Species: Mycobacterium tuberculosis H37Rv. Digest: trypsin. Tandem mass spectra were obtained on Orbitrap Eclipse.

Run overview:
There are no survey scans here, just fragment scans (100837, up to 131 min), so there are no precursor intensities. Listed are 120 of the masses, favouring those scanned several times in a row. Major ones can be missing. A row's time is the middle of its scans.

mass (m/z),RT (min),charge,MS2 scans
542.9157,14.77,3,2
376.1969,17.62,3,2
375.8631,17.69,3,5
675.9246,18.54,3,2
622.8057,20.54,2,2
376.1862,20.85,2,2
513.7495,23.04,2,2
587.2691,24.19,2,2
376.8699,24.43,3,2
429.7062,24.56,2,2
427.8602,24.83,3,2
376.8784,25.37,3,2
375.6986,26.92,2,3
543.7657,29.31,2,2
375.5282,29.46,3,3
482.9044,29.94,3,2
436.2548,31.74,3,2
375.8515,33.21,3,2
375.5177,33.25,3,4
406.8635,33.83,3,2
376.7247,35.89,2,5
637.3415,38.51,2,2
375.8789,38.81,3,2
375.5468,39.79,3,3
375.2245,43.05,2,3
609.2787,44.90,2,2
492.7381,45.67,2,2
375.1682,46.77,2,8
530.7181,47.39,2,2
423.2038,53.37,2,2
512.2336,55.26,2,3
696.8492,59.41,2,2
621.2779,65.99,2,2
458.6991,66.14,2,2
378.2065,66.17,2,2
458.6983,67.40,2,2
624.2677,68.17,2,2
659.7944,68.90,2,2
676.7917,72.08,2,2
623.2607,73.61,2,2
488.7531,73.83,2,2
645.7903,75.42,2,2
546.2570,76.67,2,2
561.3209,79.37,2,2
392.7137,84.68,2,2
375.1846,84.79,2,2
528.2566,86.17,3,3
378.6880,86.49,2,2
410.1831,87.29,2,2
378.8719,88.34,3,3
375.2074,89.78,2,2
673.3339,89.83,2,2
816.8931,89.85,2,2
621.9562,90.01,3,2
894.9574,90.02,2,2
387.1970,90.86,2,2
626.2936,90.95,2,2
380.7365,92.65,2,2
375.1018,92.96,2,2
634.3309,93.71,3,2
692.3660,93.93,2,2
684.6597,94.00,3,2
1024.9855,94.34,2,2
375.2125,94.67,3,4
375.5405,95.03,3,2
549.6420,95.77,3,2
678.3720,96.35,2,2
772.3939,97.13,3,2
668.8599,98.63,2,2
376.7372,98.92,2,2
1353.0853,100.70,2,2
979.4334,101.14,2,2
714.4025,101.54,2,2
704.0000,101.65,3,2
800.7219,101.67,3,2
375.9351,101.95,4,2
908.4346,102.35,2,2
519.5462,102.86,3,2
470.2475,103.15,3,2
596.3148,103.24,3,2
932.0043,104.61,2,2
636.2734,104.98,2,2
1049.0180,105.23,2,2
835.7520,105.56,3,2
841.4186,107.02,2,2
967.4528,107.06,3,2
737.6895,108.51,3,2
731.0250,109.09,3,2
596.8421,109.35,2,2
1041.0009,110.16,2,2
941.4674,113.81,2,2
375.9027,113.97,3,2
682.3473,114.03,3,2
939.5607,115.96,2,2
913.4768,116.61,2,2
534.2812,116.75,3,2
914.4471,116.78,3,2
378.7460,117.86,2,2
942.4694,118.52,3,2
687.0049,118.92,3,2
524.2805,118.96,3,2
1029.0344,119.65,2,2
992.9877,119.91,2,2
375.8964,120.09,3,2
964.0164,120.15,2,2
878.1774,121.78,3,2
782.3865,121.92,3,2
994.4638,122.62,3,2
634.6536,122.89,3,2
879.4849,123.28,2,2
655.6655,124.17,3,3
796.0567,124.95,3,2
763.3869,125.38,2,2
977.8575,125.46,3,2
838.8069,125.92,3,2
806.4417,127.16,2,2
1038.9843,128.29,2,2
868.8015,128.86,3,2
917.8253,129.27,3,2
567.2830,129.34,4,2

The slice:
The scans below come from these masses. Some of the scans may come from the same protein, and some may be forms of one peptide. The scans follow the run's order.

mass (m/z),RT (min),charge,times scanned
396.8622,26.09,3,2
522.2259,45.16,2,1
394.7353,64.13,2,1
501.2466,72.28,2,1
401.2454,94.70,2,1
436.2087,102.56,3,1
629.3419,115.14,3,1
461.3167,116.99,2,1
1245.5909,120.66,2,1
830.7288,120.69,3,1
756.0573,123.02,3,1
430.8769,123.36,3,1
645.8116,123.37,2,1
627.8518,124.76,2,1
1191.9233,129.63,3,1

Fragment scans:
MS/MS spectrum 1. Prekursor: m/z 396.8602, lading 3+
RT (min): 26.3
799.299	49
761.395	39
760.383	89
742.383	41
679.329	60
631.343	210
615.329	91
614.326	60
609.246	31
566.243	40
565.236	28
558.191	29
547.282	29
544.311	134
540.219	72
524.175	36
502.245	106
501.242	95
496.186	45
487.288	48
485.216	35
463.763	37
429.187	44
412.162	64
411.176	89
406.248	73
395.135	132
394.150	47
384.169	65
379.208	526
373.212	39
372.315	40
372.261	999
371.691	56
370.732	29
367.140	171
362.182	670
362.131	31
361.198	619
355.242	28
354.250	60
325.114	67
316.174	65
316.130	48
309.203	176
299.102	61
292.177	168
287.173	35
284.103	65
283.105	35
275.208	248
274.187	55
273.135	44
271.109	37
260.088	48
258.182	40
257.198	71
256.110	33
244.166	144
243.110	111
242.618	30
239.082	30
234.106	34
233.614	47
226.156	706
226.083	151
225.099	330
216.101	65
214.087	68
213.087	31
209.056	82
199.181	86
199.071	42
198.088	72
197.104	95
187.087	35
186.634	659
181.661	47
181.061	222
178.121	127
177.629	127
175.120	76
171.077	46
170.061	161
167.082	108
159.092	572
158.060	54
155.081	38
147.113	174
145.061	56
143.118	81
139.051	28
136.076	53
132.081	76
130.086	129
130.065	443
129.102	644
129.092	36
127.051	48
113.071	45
Fragment ions: 147.113 = y1, 275.208 = y2, 372.261 = y3, 186.634 = y3^2+, 487.288 = y4, 544.311 = y5, 631.343 = y6, 316.174 = y6^2+, 760.383 = y7, 243.110 = b2, 429.187 = b3, 129.102 = y1-18, 130.086 = y1-17, 257.198 = y2-18, 258.182 = y2-17, 354.250 = y3-18, 178.121 = y3-17^2+, 371.691 = y7-18^2+, 225.099 = b2-18, 226.083 = b2-17, 411.176 = b3-18, 412.162 = b3-17, 540.219 = b4-18, 799.299 = b7-18, 260.088 = int SGD, 159.092 = immonium W
Candidate: QNWESGDPKK
Est. probability: 99%
Source protein: ATP synthase subunit alpha (atpA, P9WPU7)

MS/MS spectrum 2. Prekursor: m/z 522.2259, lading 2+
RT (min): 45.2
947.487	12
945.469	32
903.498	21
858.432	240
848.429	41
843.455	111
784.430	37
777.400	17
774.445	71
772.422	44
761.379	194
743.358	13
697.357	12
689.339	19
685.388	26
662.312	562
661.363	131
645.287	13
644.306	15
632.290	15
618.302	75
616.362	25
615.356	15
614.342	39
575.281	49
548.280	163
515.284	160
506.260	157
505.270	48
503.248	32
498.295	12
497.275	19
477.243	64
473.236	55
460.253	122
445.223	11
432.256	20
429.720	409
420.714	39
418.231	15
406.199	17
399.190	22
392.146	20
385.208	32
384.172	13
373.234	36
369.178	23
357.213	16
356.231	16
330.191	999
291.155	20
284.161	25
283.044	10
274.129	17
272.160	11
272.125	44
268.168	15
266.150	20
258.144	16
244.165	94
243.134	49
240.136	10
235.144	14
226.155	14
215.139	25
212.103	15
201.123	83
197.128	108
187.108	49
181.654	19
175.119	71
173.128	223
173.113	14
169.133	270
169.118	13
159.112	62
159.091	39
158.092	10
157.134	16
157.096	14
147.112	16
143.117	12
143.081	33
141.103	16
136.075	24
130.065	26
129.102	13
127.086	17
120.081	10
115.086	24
Fragment ions: 147.112 = y1, 244.165 = y2, 503.248 = y5, 632.290 = y6, 129.102 = y1-18, 226.155 = y2-18, 399.190 = y4-17, 384.172 = a3, 159.091 = immonium W
Candidate: [-17.0265]-QNWESGDPK
Est. probability: 90%
Source protein: ATP synthase subunit alpha (atpA, P9WPU7)
Likely co-fragmented peptide: VSPVSDGLDR, 2+, precursor 522.77. Ions: 175.119 = y1, 187.108 = b2, 284.161 = b3, 460.253 = y4, 575.281 = y5, 662.312 = y6, 761.379 = y7, 858.432 = y8, 945.469 = y9

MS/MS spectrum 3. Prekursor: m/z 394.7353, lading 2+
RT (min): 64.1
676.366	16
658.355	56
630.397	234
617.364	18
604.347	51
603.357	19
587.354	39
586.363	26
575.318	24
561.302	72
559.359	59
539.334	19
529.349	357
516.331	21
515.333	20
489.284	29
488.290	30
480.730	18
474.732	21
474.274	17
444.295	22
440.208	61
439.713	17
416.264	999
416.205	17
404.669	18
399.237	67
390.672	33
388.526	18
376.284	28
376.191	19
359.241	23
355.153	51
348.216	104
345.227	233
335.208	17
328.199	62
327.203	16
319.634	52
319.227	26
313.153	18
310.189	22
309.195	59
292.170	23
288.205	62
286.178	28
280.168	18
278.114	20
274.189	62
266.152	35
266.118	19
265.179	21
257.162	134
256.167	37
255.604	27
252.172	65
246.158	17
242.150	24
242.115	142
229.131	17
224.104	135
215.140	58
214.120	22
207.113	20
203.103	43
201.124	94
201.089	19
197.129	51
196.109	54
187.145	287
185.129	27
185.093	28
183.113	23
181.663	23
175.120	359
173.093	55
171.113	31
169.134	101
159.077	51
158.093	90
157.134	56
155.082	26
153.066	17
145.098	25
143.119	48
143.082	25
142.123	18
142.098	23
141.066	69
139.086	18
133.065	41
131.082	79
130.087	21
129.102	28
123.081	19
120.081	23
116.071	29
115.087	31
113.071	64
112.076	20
Fragment ions: 175.120 = y1, 274.189 = y2, 345.227 = y3, 416.264 = y4, 529.349 = y5, 265.179 = y5^2+, 630.397 = y6, 159.077 = b2, 158.093 = y1-17, 257.162 = y2-17, 328.199 = y3-17, 399.237 = y4-17, 141.066 = b2-18, 242.115 = b3-18, 131.082 = a2, 115.087 = int AA-28, 143.082 = int AA, 143.119 = int AV-28, 157.134 = int IA-28, 171.113 = int AV, 185.093 = int TT-18, 185.129 = int IA, 187.145 = int TI-28, 197.129 = int TI-18, 203.103 = int TT, 215.140 = int TI, 242.150 = int AAV, 256.167 = int IAA, 286.178 = int TIA
Candidate: GTTIAAVR
Est. probability: 99%
Source protein: ATP synthase subunit alpha (atpA, P9WPU7)

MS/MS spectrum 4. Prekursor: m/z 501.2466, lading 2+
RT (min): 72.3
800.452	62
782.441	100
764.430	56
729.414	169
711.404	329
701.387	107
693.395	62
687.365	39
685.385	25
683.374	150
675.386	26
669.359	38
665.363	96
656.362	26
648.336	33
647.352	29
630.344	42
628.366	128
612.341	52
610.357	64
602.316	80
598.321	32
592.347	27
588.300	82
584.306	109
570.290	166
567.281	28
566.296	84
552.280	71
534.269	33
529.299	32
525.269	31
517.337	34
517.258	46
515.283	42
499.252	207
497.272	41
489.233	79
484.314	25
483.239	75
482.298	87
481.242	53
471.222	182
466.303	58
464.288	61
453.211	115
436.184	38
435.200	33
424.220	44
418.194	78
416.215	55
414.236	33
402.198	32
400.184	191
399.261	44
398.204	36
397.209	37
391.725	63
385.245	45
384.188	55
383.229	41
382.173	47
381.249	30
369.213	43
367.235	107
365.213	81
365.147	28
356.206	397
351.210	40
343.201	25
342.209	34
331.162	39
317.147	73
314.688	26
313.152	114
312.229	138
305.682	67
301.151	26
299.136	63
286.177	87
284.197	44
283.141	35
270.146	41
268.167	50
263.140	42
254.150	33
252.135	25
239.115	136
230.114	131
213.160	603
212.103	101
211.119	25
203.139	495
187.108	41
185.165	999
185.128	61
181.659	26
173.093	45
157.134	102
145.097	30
Fragment ions: no assignments
Candidate: unassigned

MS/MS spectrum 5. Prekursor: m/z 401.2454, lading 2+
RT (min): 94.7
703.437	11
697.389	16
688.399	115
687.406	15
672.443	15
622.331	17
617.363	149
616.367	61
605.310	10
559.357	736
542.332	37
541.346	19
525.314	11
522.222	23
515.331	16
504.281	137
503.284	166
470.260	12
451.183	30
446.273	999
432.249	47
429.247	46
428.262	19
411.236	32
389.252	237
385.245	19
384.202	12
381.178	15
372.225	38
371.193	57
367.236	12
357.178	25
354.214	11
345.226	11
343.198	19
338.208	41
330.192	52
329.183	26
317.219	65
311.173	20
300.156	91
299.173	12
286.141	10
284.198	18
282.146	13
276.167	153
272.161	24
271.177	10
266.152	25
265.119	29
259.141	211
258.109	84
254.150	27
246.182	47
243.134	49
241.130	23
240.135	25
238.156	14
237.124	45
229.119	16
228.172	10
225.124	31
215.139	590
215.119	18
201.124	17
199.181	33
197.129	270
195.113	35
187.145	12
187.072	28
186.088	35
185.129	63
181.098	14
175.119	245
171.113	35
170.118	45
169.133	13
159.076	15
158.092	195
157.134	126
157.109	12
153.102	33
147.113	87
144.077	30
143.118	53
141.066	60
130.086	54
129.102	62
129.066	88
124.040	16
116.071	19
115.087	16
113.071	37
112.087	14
Fragment ions: 175.119 = y1, 276.167 = y2, 389.252 = y3, 446.273 = y4, 559.357 = y5, 672.443 = y6, 243.134 = b2, 157.109 = y1-18, 158.092 = y1-17, 259.141 = y2-17, 372.225 = y3-17, 428.262 = y4-18, 429.247 = y4-17, 541.346 = y5-18, 542.332 = y5-17, 271.177 = y5-18^2+, 225.124 = b2-18, 338.208 = b3-18, 215.139 = a2, 143.118 = int LG-28, 171.113 = int LG, 254.150 = int GLT-18, 272.161 = int GLT, 284.198 = int ILG, 385.245 = int LGLT, 112.087 = immonium R-17
Candidate: EILGLTR
Est. probability: 90%
Source protein: Small ribosomal subunit protein uS2 (rpsB, P9WH39)

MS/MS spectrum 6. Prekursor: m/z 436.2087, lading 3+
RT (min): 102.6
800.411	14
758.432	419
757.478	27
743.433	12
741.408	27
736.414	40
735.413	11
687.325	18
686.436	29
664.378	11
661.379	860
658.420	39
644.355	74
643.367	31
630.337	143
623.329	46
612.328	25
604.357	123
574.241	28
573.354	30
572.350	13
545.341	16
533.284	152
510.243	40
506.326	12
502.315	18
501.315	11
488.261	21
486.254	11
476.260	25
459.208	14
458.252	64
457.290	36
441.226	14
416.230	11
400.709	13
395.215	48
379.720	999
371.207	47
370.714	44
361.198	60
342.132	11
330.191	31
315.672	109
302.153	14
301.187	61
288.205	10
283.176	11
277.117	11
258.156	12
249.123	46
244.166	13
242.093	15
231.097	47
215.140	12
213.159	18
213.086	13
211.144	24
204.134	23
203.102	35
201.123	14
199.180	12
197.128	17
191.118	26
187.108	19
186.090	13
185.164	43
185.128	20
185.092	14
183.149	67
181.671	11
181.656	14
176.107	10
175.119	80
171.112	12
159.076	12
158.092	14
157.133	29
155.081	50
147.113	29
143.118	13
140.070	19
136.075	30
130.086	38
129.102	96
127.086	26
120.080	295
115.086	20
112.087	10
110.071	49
Fragment ions: 175.119 = y1, 459.208 = y3, 574.241 = y4, 687.325 = y5, 800.411 = y6, 400.709 = y6^2+, 277.117 = b2, 158.092 = y1-17, 258.156 = y2-64, 395.215 = y3-64, 510.243 = y4-64, 623.329 = y5-64, 736.414 = y6-64, 249.123 = a2, 110.071 = immonium H, 112.087 = immonium R-17, 120.080 = immonium F
Candidate: FETELLDHM[+15.9949]R
Est. probability: 90%
Source protein: ATP synthase subunit alpha (atpA, P9WPU7)
Likely co-fragmented peptide: LPGFRPGK, 2+, precursor 436.26. Ions: 147.113 = y1, 204.134 = y2, 211.144 = b2, 301.187 = y3, 457.290 = y4, 604.357 = y5, 661.379 = y6, 758.432 = y7

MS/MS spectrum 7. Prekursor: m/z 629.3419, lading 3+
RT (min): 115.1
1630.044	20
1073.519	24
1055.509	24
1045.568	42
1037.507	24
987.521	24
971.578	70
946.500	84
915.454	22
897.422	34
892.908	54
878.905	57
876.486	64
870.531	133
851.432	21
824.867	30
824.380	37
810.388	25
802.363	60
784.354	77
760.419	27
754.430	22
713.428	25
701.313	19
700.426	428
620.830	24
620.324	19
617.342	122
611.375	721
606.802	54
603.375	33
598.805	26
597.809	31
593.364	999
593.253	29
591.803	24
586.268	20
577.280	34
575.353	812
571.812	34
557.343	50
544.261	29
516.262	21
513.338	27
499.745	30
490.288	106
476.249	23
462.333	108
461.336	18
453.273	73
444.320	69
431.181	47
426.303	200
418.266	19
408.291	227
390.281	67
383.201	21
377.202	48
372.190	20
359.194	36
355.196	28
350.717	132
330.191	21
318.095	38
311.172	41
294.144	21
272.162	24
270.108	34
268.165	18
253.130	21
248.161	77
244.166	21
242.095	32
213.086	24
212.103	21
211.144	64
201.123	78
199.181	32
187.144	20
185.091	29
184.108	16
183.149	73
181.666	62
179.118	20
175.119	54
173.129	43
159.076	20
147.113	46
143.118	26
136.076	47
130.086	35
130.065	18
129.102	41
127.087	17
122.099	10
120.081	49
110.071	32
Fragment ions: 147.113 = y1, 248.161 = y2, 377.202 = y3, 490.288 = y4, 603.375 = y5, 700.426 = y6, 350.717 = y6^2+, 870.531 = y8, 971.578 = y9, 201.123 = b2, 431.181 = b4, 544.261 = b5, 802.363 = b9, 915.454 = b10, 1073.519 = b12, 129.102 = y1-18, 130.086 = y1-17, 359.194 = y3-18, 784.354 = b9-18, 897.422 = b10-18, 1055.509 = b12-18, 173.129 = a2, 268.165 = int GLP, 272.162 = int LTG, 318.095 = int SDD, 453.273 = int PIIE
Candidate: LSDDLGGGSLTGLPIIETK
Est. probability: 99%
Source protein: ATP synthase subunit alpha (atpA, P9WPU7)

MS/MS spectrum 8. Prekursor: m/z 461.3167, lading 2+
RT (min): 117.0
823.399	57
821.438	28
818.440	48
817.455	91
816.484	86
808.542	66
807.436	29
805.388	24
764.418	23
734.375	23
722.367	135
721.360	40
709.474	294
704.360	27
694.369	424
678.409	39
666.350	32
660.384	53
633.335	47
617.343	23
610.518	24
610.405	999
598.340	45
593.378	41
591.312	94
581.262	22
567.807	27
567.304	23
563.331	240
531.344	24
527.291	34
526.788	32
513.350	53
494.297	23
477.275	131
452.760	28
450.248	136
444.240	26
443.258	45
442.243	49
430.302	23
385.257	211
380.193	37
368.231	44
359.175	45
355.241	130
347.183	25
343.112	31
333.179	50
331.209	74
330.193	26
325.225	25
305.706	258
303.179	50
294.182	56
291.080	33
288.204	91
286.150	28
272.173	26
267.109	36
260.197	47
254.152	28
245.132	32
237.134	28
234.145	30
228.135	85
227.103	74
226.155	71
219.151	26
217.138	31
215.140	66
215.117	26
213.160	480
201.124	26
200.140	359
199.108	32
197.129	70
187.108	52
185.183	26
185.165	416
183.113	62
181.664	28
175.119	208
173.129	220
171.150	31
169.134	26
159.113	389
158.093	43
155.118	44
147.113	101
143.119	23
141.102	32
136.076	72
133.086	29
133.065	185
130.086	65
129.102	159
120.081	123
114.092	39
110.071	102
Fragment ions: 175.119 = y1, 288.204 = y2, 385.257 = y3, 513.350 = y4, 610.405 = y5, 305.706 = y5^2+, 709.474 = y6, 355.241 = y6^2+, 808.542 = y7, 213.160 = b2, 158.093 = y1-17, 368.231 = y3-17, 593.378 = y5-17, 185.165 = a2, 325.225 = int VPK
Candidate: IVVPKPLR
Est. probability: 99%
Source protein: Antitoxin VapB27 (vapB27, O07779)

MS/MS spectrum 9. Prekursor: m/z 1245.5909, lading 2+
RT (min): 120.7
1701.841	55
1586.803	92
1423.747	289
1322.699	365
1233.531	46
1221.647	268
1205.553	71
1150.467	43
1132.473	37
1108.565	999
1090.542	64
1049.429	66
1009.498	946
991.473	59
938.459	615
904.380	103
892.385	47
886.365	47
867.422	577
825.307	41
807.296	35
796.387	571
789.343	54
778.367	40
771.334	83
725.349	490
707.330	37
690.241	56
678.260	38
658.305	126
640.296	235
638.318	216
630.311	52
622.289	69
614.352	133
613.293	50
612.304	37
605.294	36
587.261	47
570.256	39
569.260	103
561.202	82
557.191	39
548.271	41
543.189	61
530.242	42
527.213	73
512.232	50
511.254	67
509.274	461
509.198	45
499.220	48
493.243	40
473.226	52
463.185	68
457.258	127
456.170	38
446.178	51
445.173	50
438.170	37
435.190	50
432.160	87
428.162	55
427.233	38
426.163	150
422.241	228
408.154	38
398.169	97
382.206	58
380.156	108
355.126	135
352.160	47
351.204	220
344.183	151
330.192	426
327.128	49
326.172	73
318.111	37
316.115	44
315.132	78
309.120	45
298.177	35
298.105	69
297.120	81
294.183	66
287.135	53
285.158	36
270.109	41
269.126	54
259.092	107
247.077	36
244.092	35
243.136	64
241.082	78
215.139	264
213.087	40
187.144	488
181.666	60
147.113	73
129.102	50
Fragment ions: 147.113 = y1, 294.183 = y2, 351.204 = y3, 422.241 = y4, 509.274 = y5, 638.318 = y6, 725.349 = y7, 796.387 = y8, 867.422 = y9, 938.459 = y10, 1009.498 = y11, 1108.565 = y12, 1221.647 = y13, 1322.699 = y14, 1423.747 = y15, 1586.803 = y16, 1701.841 = y17, 215.139 = b2, 344.183 = b3, 473.226 = b4, 530.242 = b5, 658.305 = b7, 789.343 = b8, 904.380 = b9, 129.102 = y1-18, 707.330 = y7-18, 778.367 = y8-18, 326.172 = b3-18, 512.232 = b5-18, 569.260 = b6-18, 640.296 = b7-18, 771.334 = b8-18, 886.365 = b9-18, 1049.429 = b10-18, 1150.467 = b11-18, 187.144 = a2, 630.311 = a7, 241.082 = int EE-18, 243.136 = int LE, 244.092 = int EGG, 247.077 = int MD, 259.092 = int EE, 285.158 = int AAAA, 298.105 = int EEG-18, 315.132 = int EGGA, 316.115 = int EEG, 318.111 = int AMD
Candidate: TLEEGGAMDYTTIVAAAASESAGFK
Est. probability: 99%
Source protein: ATP synthase subunit alpha (atpA, P9WPU7)

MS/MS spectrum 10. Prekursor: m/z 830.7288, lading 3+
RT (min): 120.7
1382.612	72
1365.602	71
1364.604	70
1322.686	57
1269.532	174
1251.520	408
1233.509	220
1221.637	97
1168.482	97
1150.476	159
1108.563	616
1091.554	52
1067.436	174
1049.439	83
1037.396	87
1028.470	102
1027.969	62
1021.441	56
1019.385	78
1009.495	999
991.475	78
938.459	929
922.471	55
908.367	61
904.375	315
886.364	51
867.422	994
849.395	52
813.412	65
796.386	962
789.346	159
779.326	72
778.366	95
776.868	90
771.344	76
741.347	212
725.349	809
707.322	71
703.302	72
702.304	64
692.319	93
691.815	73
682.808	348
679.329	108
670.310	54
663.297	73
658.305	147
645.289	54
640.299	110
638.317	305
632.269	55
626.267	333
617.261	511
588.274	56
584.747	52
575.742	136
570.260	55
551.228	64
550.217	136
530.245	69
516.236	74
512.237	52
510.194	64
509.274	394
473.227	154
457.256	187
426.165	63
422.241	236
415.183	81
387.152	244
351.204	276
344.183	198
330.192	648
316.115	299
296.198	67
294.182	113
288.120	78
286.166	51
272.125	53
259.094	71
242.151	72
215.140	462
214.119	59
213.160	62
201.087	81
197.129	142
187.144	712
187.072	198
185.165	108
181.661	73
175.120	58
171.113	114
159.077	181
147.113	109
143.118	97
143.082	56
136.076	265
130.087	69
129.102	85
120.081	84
Same neutral mass as scan 9, at another charge and at about the same time. The peaks in common include scan 9's y6, y7, y8, y9, y10, y11, y12 and y14.
Fragment ions: 147.113 = y1, 294.182 = y2, 351.204 = y3, 422.241 = y4, 509.274 = y5, 638.317 = y6, 725.349 = y7, 796.386 = y8, 867.422 = y9, 938.459 = y10, 1009.495 = y11, 1108.563 = y12, 1322.686 = y14, 215.140 = b2, 344.183 = b3, 473.227 = b4, 530.245 = b5, 658.305 = b7, 789.346 = b8, 904.375 = b9, 1067.436 = b10, 1168.482 = b11, 1269.532 = b12, 1382.612 = b13, 129.102 = y1-18, 130.087 = y1-17, 778.366 = y8-18, 197.129 = b2-18, 512.237 = b5-18, 640.299 = b7-18, 886.364 = b9-18, 1150.476 = b11-18, 1251.520 = b12-18, 1364.604 = b13-18, 187.144 = a2, 143.082 = int AA, 143.118 = int VA-28, 159.077 = int AS, 171.113 = int VA, 185.165 = int IV-28, 187.072 = int EG, 213.160 = int IV, 214.119 = int AAA, 242.151 = int VAA, 259.094 = int EE, 288.120 = int ASE, 316.115 = int EEG, 120.081 = immonium F, 136.076 = immonium Y, 1365.602 = b13-18 13C
Candidate: TLEEGGAMDYTTIVAAAASESAGFK
Est. probability: 99%
Source protein: ATP synthase subunit alpha (atpA, P9WPU7)

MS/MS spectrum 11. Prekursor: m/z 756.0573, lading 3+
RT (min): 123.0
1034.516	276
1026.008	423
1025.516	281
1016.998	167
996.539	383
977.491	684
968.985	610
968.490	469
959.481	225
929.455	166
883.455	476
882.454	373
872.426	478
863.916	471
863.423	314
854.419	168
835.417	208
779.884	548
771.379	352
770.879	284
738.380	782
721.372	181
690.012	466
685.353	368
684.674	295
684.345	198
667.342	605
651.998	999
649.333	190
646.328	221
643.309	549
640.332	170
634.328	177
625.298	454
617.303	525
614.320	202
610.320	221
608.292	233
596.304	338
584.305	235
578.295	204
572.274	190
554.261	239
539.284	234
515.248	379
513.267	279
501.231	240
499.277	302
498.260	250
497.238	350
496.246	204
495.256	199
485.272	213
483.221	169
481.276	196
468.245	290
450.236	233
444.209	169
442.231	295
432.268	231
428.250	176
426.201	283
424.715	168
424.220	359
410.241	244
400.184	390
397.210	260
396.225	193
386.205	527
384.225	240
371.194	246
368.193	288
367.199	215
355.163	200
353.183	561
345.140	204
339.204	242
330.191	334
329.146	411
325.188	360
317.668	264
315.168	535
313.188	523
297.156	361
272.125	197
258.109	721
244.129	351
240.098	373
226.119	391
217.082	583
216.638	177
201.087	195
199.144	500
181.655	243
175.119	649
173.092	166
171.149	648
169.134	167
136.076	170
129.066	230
Fragment ions: 175.119 = y1, 432.268 = y3, 216.638 = y3^2+, 634.328 = y5, 317.668 = y5^2+, 424.715 = y7^2+, 617.303 = y11^2+, 779.884 = y14^2+, 872.426 = y16^2+, 977.491 = y18^2+, 651.998 = y18^3+, 1034.516 = y19^2+, 690.012 = y19^3+, 199.144 = b2, 313.188 = b3, 410.241 = b4, 608.292 = y11-18^2+, 770.879 = y14-18^2+, 863.423 = y16-18^2+, 863.916 = y16-17^2+, 968.985 = y18-17^2+, 1025.516 = y19-18^2+, 1026.008 = y19-17^2+, 959.481 = b19-18^2+, 171.149 = a2, 272.125 = int GDV, 325.188 = int NPL, 339.204 = int QPI, 396.225 = int PLGQ, 771.379 = y14-18^2+ 13C
Candidate: VVNPLGQPIDGRGDVDSDTRR
Est. probability: 99%
Source protein: ATP synthase subunit alpha (atpA, P9WPU7)

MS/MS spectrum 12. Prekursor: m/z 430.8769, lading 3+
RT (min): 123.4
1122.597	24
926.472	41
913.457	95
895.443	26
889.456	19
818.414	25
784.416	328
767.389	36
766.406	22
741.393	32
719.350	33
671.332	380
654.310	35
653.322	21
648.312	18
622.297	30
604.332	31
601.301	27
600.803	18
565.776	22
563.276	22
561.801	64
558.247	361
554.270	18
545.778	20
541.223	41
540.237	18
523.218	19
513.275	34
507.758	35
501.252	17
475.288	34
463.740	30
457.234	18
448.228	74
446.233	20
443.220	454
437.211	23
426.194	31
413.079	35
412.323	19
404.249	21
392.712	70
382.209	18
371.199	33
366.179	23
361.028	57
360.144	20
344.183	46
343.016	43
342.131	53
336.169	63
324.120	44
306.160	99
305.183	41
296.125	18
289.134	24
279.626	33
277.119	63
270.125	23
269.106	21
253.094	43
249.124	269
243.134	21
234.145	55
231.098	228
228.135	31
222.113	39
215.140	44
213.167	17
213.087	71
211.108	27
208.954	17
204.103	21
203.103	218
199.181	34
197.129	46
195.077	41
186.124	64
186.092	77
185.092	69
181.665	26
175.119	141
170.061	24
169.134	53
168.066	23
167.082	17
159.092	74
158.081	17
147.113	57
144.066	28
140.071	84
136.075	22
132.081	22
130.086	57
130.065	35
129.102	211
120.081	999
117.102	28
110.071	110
Against scan 6, this peptide measures about 16.00 Da lighter. The peaks in common include that scan's b2 and y1. Moved by the same mass, divided by the ion's charge: that scan's y3 to 443.220, y4 to 558.247, y5 to 671.332, y6 to 784.416, y6^2+ to 392.712.
Fragment ions: 175.119 = y1, 306.160 = y2, 443.220 = y3, 222.113 = y3^2+, 558.247 = y4, 279.626 = y4^2+, 671.332 = y5, 336.169 = y5^2+, 784.416 = y6, 392.712 = y6^2+, 913.457 = y7, 457.234 = y7^2+, 507.758 = y8^2+, 277.119 = b2, 289.134 = y2-17, 426.194 = y3-17, 540.237 = y4-18, 541.223 = y4-17, 653.322 = y5-18, 654.310 = y5-17, 766.406 = y6-18, 767.389 = y6-17, 895.443 = y7-18, 448.228 = y7-18^2+, 563.276 = y9-18^2+, 249.124 = a2, 203.103 = int ET-28, 213.087 = int ET-18, 215.140 = int EL-28, 231.098 = int ET, 243.134 = int EL, 253.094 = int DH, 269.106 = int HM, 342.131 = int ETE-18, 344.183 = int TEL, 360.144 = int ETE, 366.179 = int LDH, 110.071 = immonium H, 120.081 = immonium F
Candidate: FETELLDHMR
Est. probability: 99%
Source protein: ATP synthase subunit alpha (atpA, P9WPU7)
Likely co-fragmented peptide: VQWGKPVGQHEAVASK, 4+, precursor 430.98. Ions: 147.113 = y1, 228.135 = b2, 234.145 = y2, 305.183 = y3, 404.249 = y4, 475.288 = y5, 604.332 = y6, 741.393 = y7, 926.472 = y9, 1122.597 = y11

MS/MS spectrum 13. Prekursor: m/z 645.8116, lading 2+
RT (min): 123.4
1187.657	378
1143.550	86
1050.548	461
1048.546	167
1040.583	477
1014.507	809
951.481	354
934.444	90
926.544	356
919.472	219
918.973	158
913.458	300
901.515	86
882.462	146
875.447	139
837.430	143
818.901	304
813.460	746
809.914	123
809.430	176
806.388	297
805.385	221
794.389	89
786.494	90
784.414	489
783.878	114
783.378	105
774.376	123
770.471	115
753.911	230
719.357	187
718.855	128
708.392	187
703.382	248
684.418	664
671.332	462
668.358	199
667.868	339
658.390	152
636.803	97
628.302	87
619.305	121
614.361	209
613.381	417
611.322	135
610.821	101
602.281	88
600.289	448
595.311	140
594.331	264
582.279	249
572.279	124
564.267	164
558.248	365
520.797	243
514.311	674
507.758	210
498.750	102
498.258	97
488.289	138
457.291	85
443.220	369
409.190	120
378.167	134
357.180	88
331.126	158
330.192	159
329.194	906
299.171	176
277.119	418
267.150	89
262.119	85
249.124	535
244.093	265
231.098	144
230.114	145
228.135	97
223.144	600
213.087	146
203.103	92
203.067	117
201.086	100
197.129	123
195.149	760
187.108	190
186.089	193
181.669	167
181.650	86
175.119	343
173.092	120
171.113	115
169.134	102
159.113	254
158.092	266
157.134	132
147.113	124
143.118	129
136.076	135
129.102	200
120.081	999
The same neutral mass as scan 12, in a different charge state and at about the same time. The peaks in common include scan 12's b2, y1, y3, y4, y5, y6, y7 and y8^2+.
Fragment ions: 175.119 = y1, 443.220 = y3, 558.248 = y4, 671.332 = y5, 784.414 = y6, 913.458 = y7, 1014.507 = y8, 507.758 = y8^2+, 1143.550 = y9, 572.279 = y9^2+, 277.119 = b2, 378.167 = b3, 158.092 = y1-17, 498.750 = y8-18^2+, 602.281 = b5-18, 249.124 = a2, 636.803 = parent-18^2+, 120.081 = immonium F
Candidate: FETELLDHMR
Est. probability: 99%
Source protein: ATP synthase subunit alpha (atpA, P9WPU7)
Likely co-fragmented peptide: VSDQTAFFNLEAVGKPGR, 3+, precursor 646.00. Ions: 187.108 = b2, 329.194 = y3, 457.291 = y4, 514.311 = y5, 613.381 = y6, 684.418 = y7, 813.460 = y8, 926.544 = y9, 1040.583 = y10, 1187.657 = y11

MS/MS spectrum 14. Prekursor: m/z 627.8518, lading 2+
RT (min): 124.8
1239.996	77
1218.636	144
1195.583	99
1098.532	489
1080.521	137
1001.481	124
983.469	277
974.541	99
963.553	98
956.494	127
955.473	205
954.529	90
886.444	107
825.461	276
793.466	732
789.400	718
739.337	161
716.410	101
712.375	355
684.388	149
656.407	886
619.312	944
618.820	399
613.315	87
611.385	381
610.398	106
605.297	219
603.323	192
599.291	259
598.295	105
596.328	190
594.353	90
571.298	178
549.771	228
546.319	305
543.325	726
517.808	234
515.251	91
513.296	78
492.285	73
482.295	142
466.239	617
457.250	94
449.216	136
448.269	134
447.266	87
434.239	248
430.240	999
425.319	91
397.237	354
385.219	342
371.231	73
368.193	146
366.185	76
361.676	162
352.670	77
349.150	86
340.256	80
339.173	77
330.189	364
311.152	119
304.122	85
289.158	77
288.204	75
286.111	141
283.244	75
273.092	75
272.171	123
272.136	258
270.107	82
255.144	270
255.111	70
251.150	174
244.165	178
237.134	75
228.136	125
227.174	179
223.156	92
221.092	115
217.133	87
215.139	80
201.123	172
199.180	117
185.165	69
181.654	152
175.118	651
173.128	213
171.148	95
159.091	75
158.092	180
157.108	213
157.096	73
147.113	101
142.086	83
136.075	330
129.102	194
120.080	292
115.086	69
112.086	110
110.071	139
Fragment ions: 175.118 = y1, 430.240 = y4, 543.325 = y5, 656.407 = y6, 793.466 = y7, 397.237 = y7^2+, 517.808 = y10^2+, 546.319 = y11^2+, 221.092 = b2, 349.150 = b4, 599.291 = b6, 712.375 = b7, 825.461 = b8, 157.108 = y1-18, 158.092 = y1-17, 571.298 = a6, 110.071 = immonium H, 112.086 = immonium R-17, 136.075 = immonium Y
Candidate: YGAGLHLIPTGR
Est. probability: 99%
Source protein: Antitoxin VapB27 (vapB27, O07779)
Likely co-fragmented peptide: RPPDWSPFPR, 2+, precursor 627.82. Ions: 272.171 = y2, 466.239 = b4, 603.323 = y5, 789.400 = y6, 983.469 = b8, 1001.481 = y8, 1080.521 = b9, 1098.532 = y9

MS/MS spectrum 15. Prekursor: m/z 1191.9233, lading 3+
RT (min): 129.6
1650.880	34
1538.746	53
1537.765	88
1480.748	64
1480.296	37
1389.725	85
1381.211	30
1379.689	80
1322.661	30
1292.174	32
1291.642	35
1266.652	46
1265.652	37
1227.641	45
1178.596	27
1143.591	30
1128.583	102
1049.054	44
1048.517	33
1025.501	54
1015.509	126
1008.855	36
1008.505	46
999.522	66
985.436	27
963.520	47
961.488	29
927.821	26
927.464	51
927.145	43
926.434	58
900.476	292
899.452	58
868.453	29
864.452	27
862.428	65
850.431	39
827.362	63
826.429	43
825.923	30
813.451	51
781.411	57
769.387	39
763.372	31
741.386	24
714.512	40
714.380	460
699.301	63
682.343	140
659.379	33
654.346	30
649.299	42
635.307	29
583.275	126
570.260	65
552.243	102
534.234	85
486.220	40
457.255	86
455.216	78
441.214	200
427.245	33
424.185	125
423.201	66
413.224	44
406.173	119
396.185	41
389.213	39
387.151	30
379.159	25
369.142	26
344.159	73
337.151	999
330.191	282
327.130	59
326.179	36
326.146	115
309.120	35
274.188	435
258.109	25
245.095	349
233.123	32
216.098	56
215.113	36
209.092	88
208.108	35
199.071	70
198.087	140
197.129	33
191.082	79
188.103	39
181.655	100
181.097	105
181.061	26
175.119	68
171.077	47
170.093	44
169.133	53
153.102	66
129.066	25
Fragment ions: 175.119 = y1, 274.188 = y2, 389.213 = y3, 714.380 = y6, 813.451 = y7, 900.476 = y8, 1015.509 = y9, 1128.583 = y10, 1265.652 = y11, 1322.661 = y12, 1379.689 = y13, 1480.748 = y14, 1537.765 = y15, 769.387 = y15^2+, 825.923 = y16^2+, 899.452 = y17^2+, 999.522 = y19^2+, 1049.054 = y20^2+, 1291.642 = y24^2+, 1389.725 = y26^2+, 209.092 = b2, 337.151 = b3, 424.185 = b4, 552.243 = b5, 649.299 = b6, 1381.211 = y26-17^2+, 191.082 = b2-18, 406.173 = b4-18, 534.234 = b5-18, 181.097 = a2, 169.133 = int PV-28, 188.103 = int QS-28, 197.129 = int PV, 198.087 = int QS-18, 216.098 = int QS, 245.095 = int PM[+15.9949], 258.109 = int EQ, 326.146 = int QSQ-18, 344.159 = int QSQ, 369.142 = int EEQ-18, 387.151 = int EEQ, 423.201 = int GHLD, 441.214 = int PM[+15.9949]PV, 455.216 = int PVEE, 486.220 = int VEEQ, 570.260 = int PM[+15.9949]PVE, 583.275 = int PVEEQ, 682.343 = int PVEEQV, 699.301 = int PM[+15.9949]PVEE, 826.429 = y16^2+ 13C, 1266.652 = y11 13C
Candidate: [-17.0265]-QPQSQPM[+15.9949]PVEEQVVSIFLGTGGHLDSVPVEDVR
Est. probability: 99%
Source protein: ATP synthase subunit alpha (atpA, P9WPU7)

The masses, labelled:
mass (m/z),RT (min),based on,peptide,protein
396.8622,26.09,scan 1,QNWESGDPKK,atpA
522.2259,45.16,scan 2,[-17.0265]-QNWESGDPK,atpA
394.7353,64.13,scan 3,GTTIAAVR,atpA
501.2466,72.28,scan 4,unknown,-
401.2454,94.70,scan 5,EILGLTR,rpsB
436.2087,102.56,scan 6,FETELLDHM[+15.9949]R,atpA
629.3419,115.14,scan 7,LSDDLGGGSLTGLPIIETK,atpA
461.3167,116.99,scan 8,IVVPKPLR,vapB27
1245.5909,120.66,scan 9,TLEEGGAMDYTTIVAAAASESAGFK,atpA
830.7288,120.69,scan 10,TLEEGGAMDYTTIVAAAASESAGFK,atpA
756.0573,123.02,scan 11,VVNPLGQPIDGRGDVDSDTRR,atpA
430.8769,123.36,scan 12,FETELLDHMR,atpA
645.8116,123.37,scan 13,FETELLDHMR,atpA
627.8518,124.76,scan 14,YGAGLHLIPTGR,vapB27
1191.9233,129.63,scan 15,[-17.0265]-QPQSQPM[+15.9949]PVEEQVVSIFLGTGGHLDSVPVEDVR,atpA

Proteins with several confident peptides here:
- Scans 1, 2, 3, 6, 7, 9, 10, 11, 12, 13 and 15: 8 peptides of ATP synthase subunit alpha (atpA, P9WPU7). These scans cover residues 110-130, 191-200, 213-220, 222-246, 315-333, 433-465 and 467-476 of its 549 residues.
- Scans 8 and 14: 2 peptides of Antitoxin VapB27 (vapB27, O07779). These scans cover residues 11-18 and 34-45 of its 78 residues.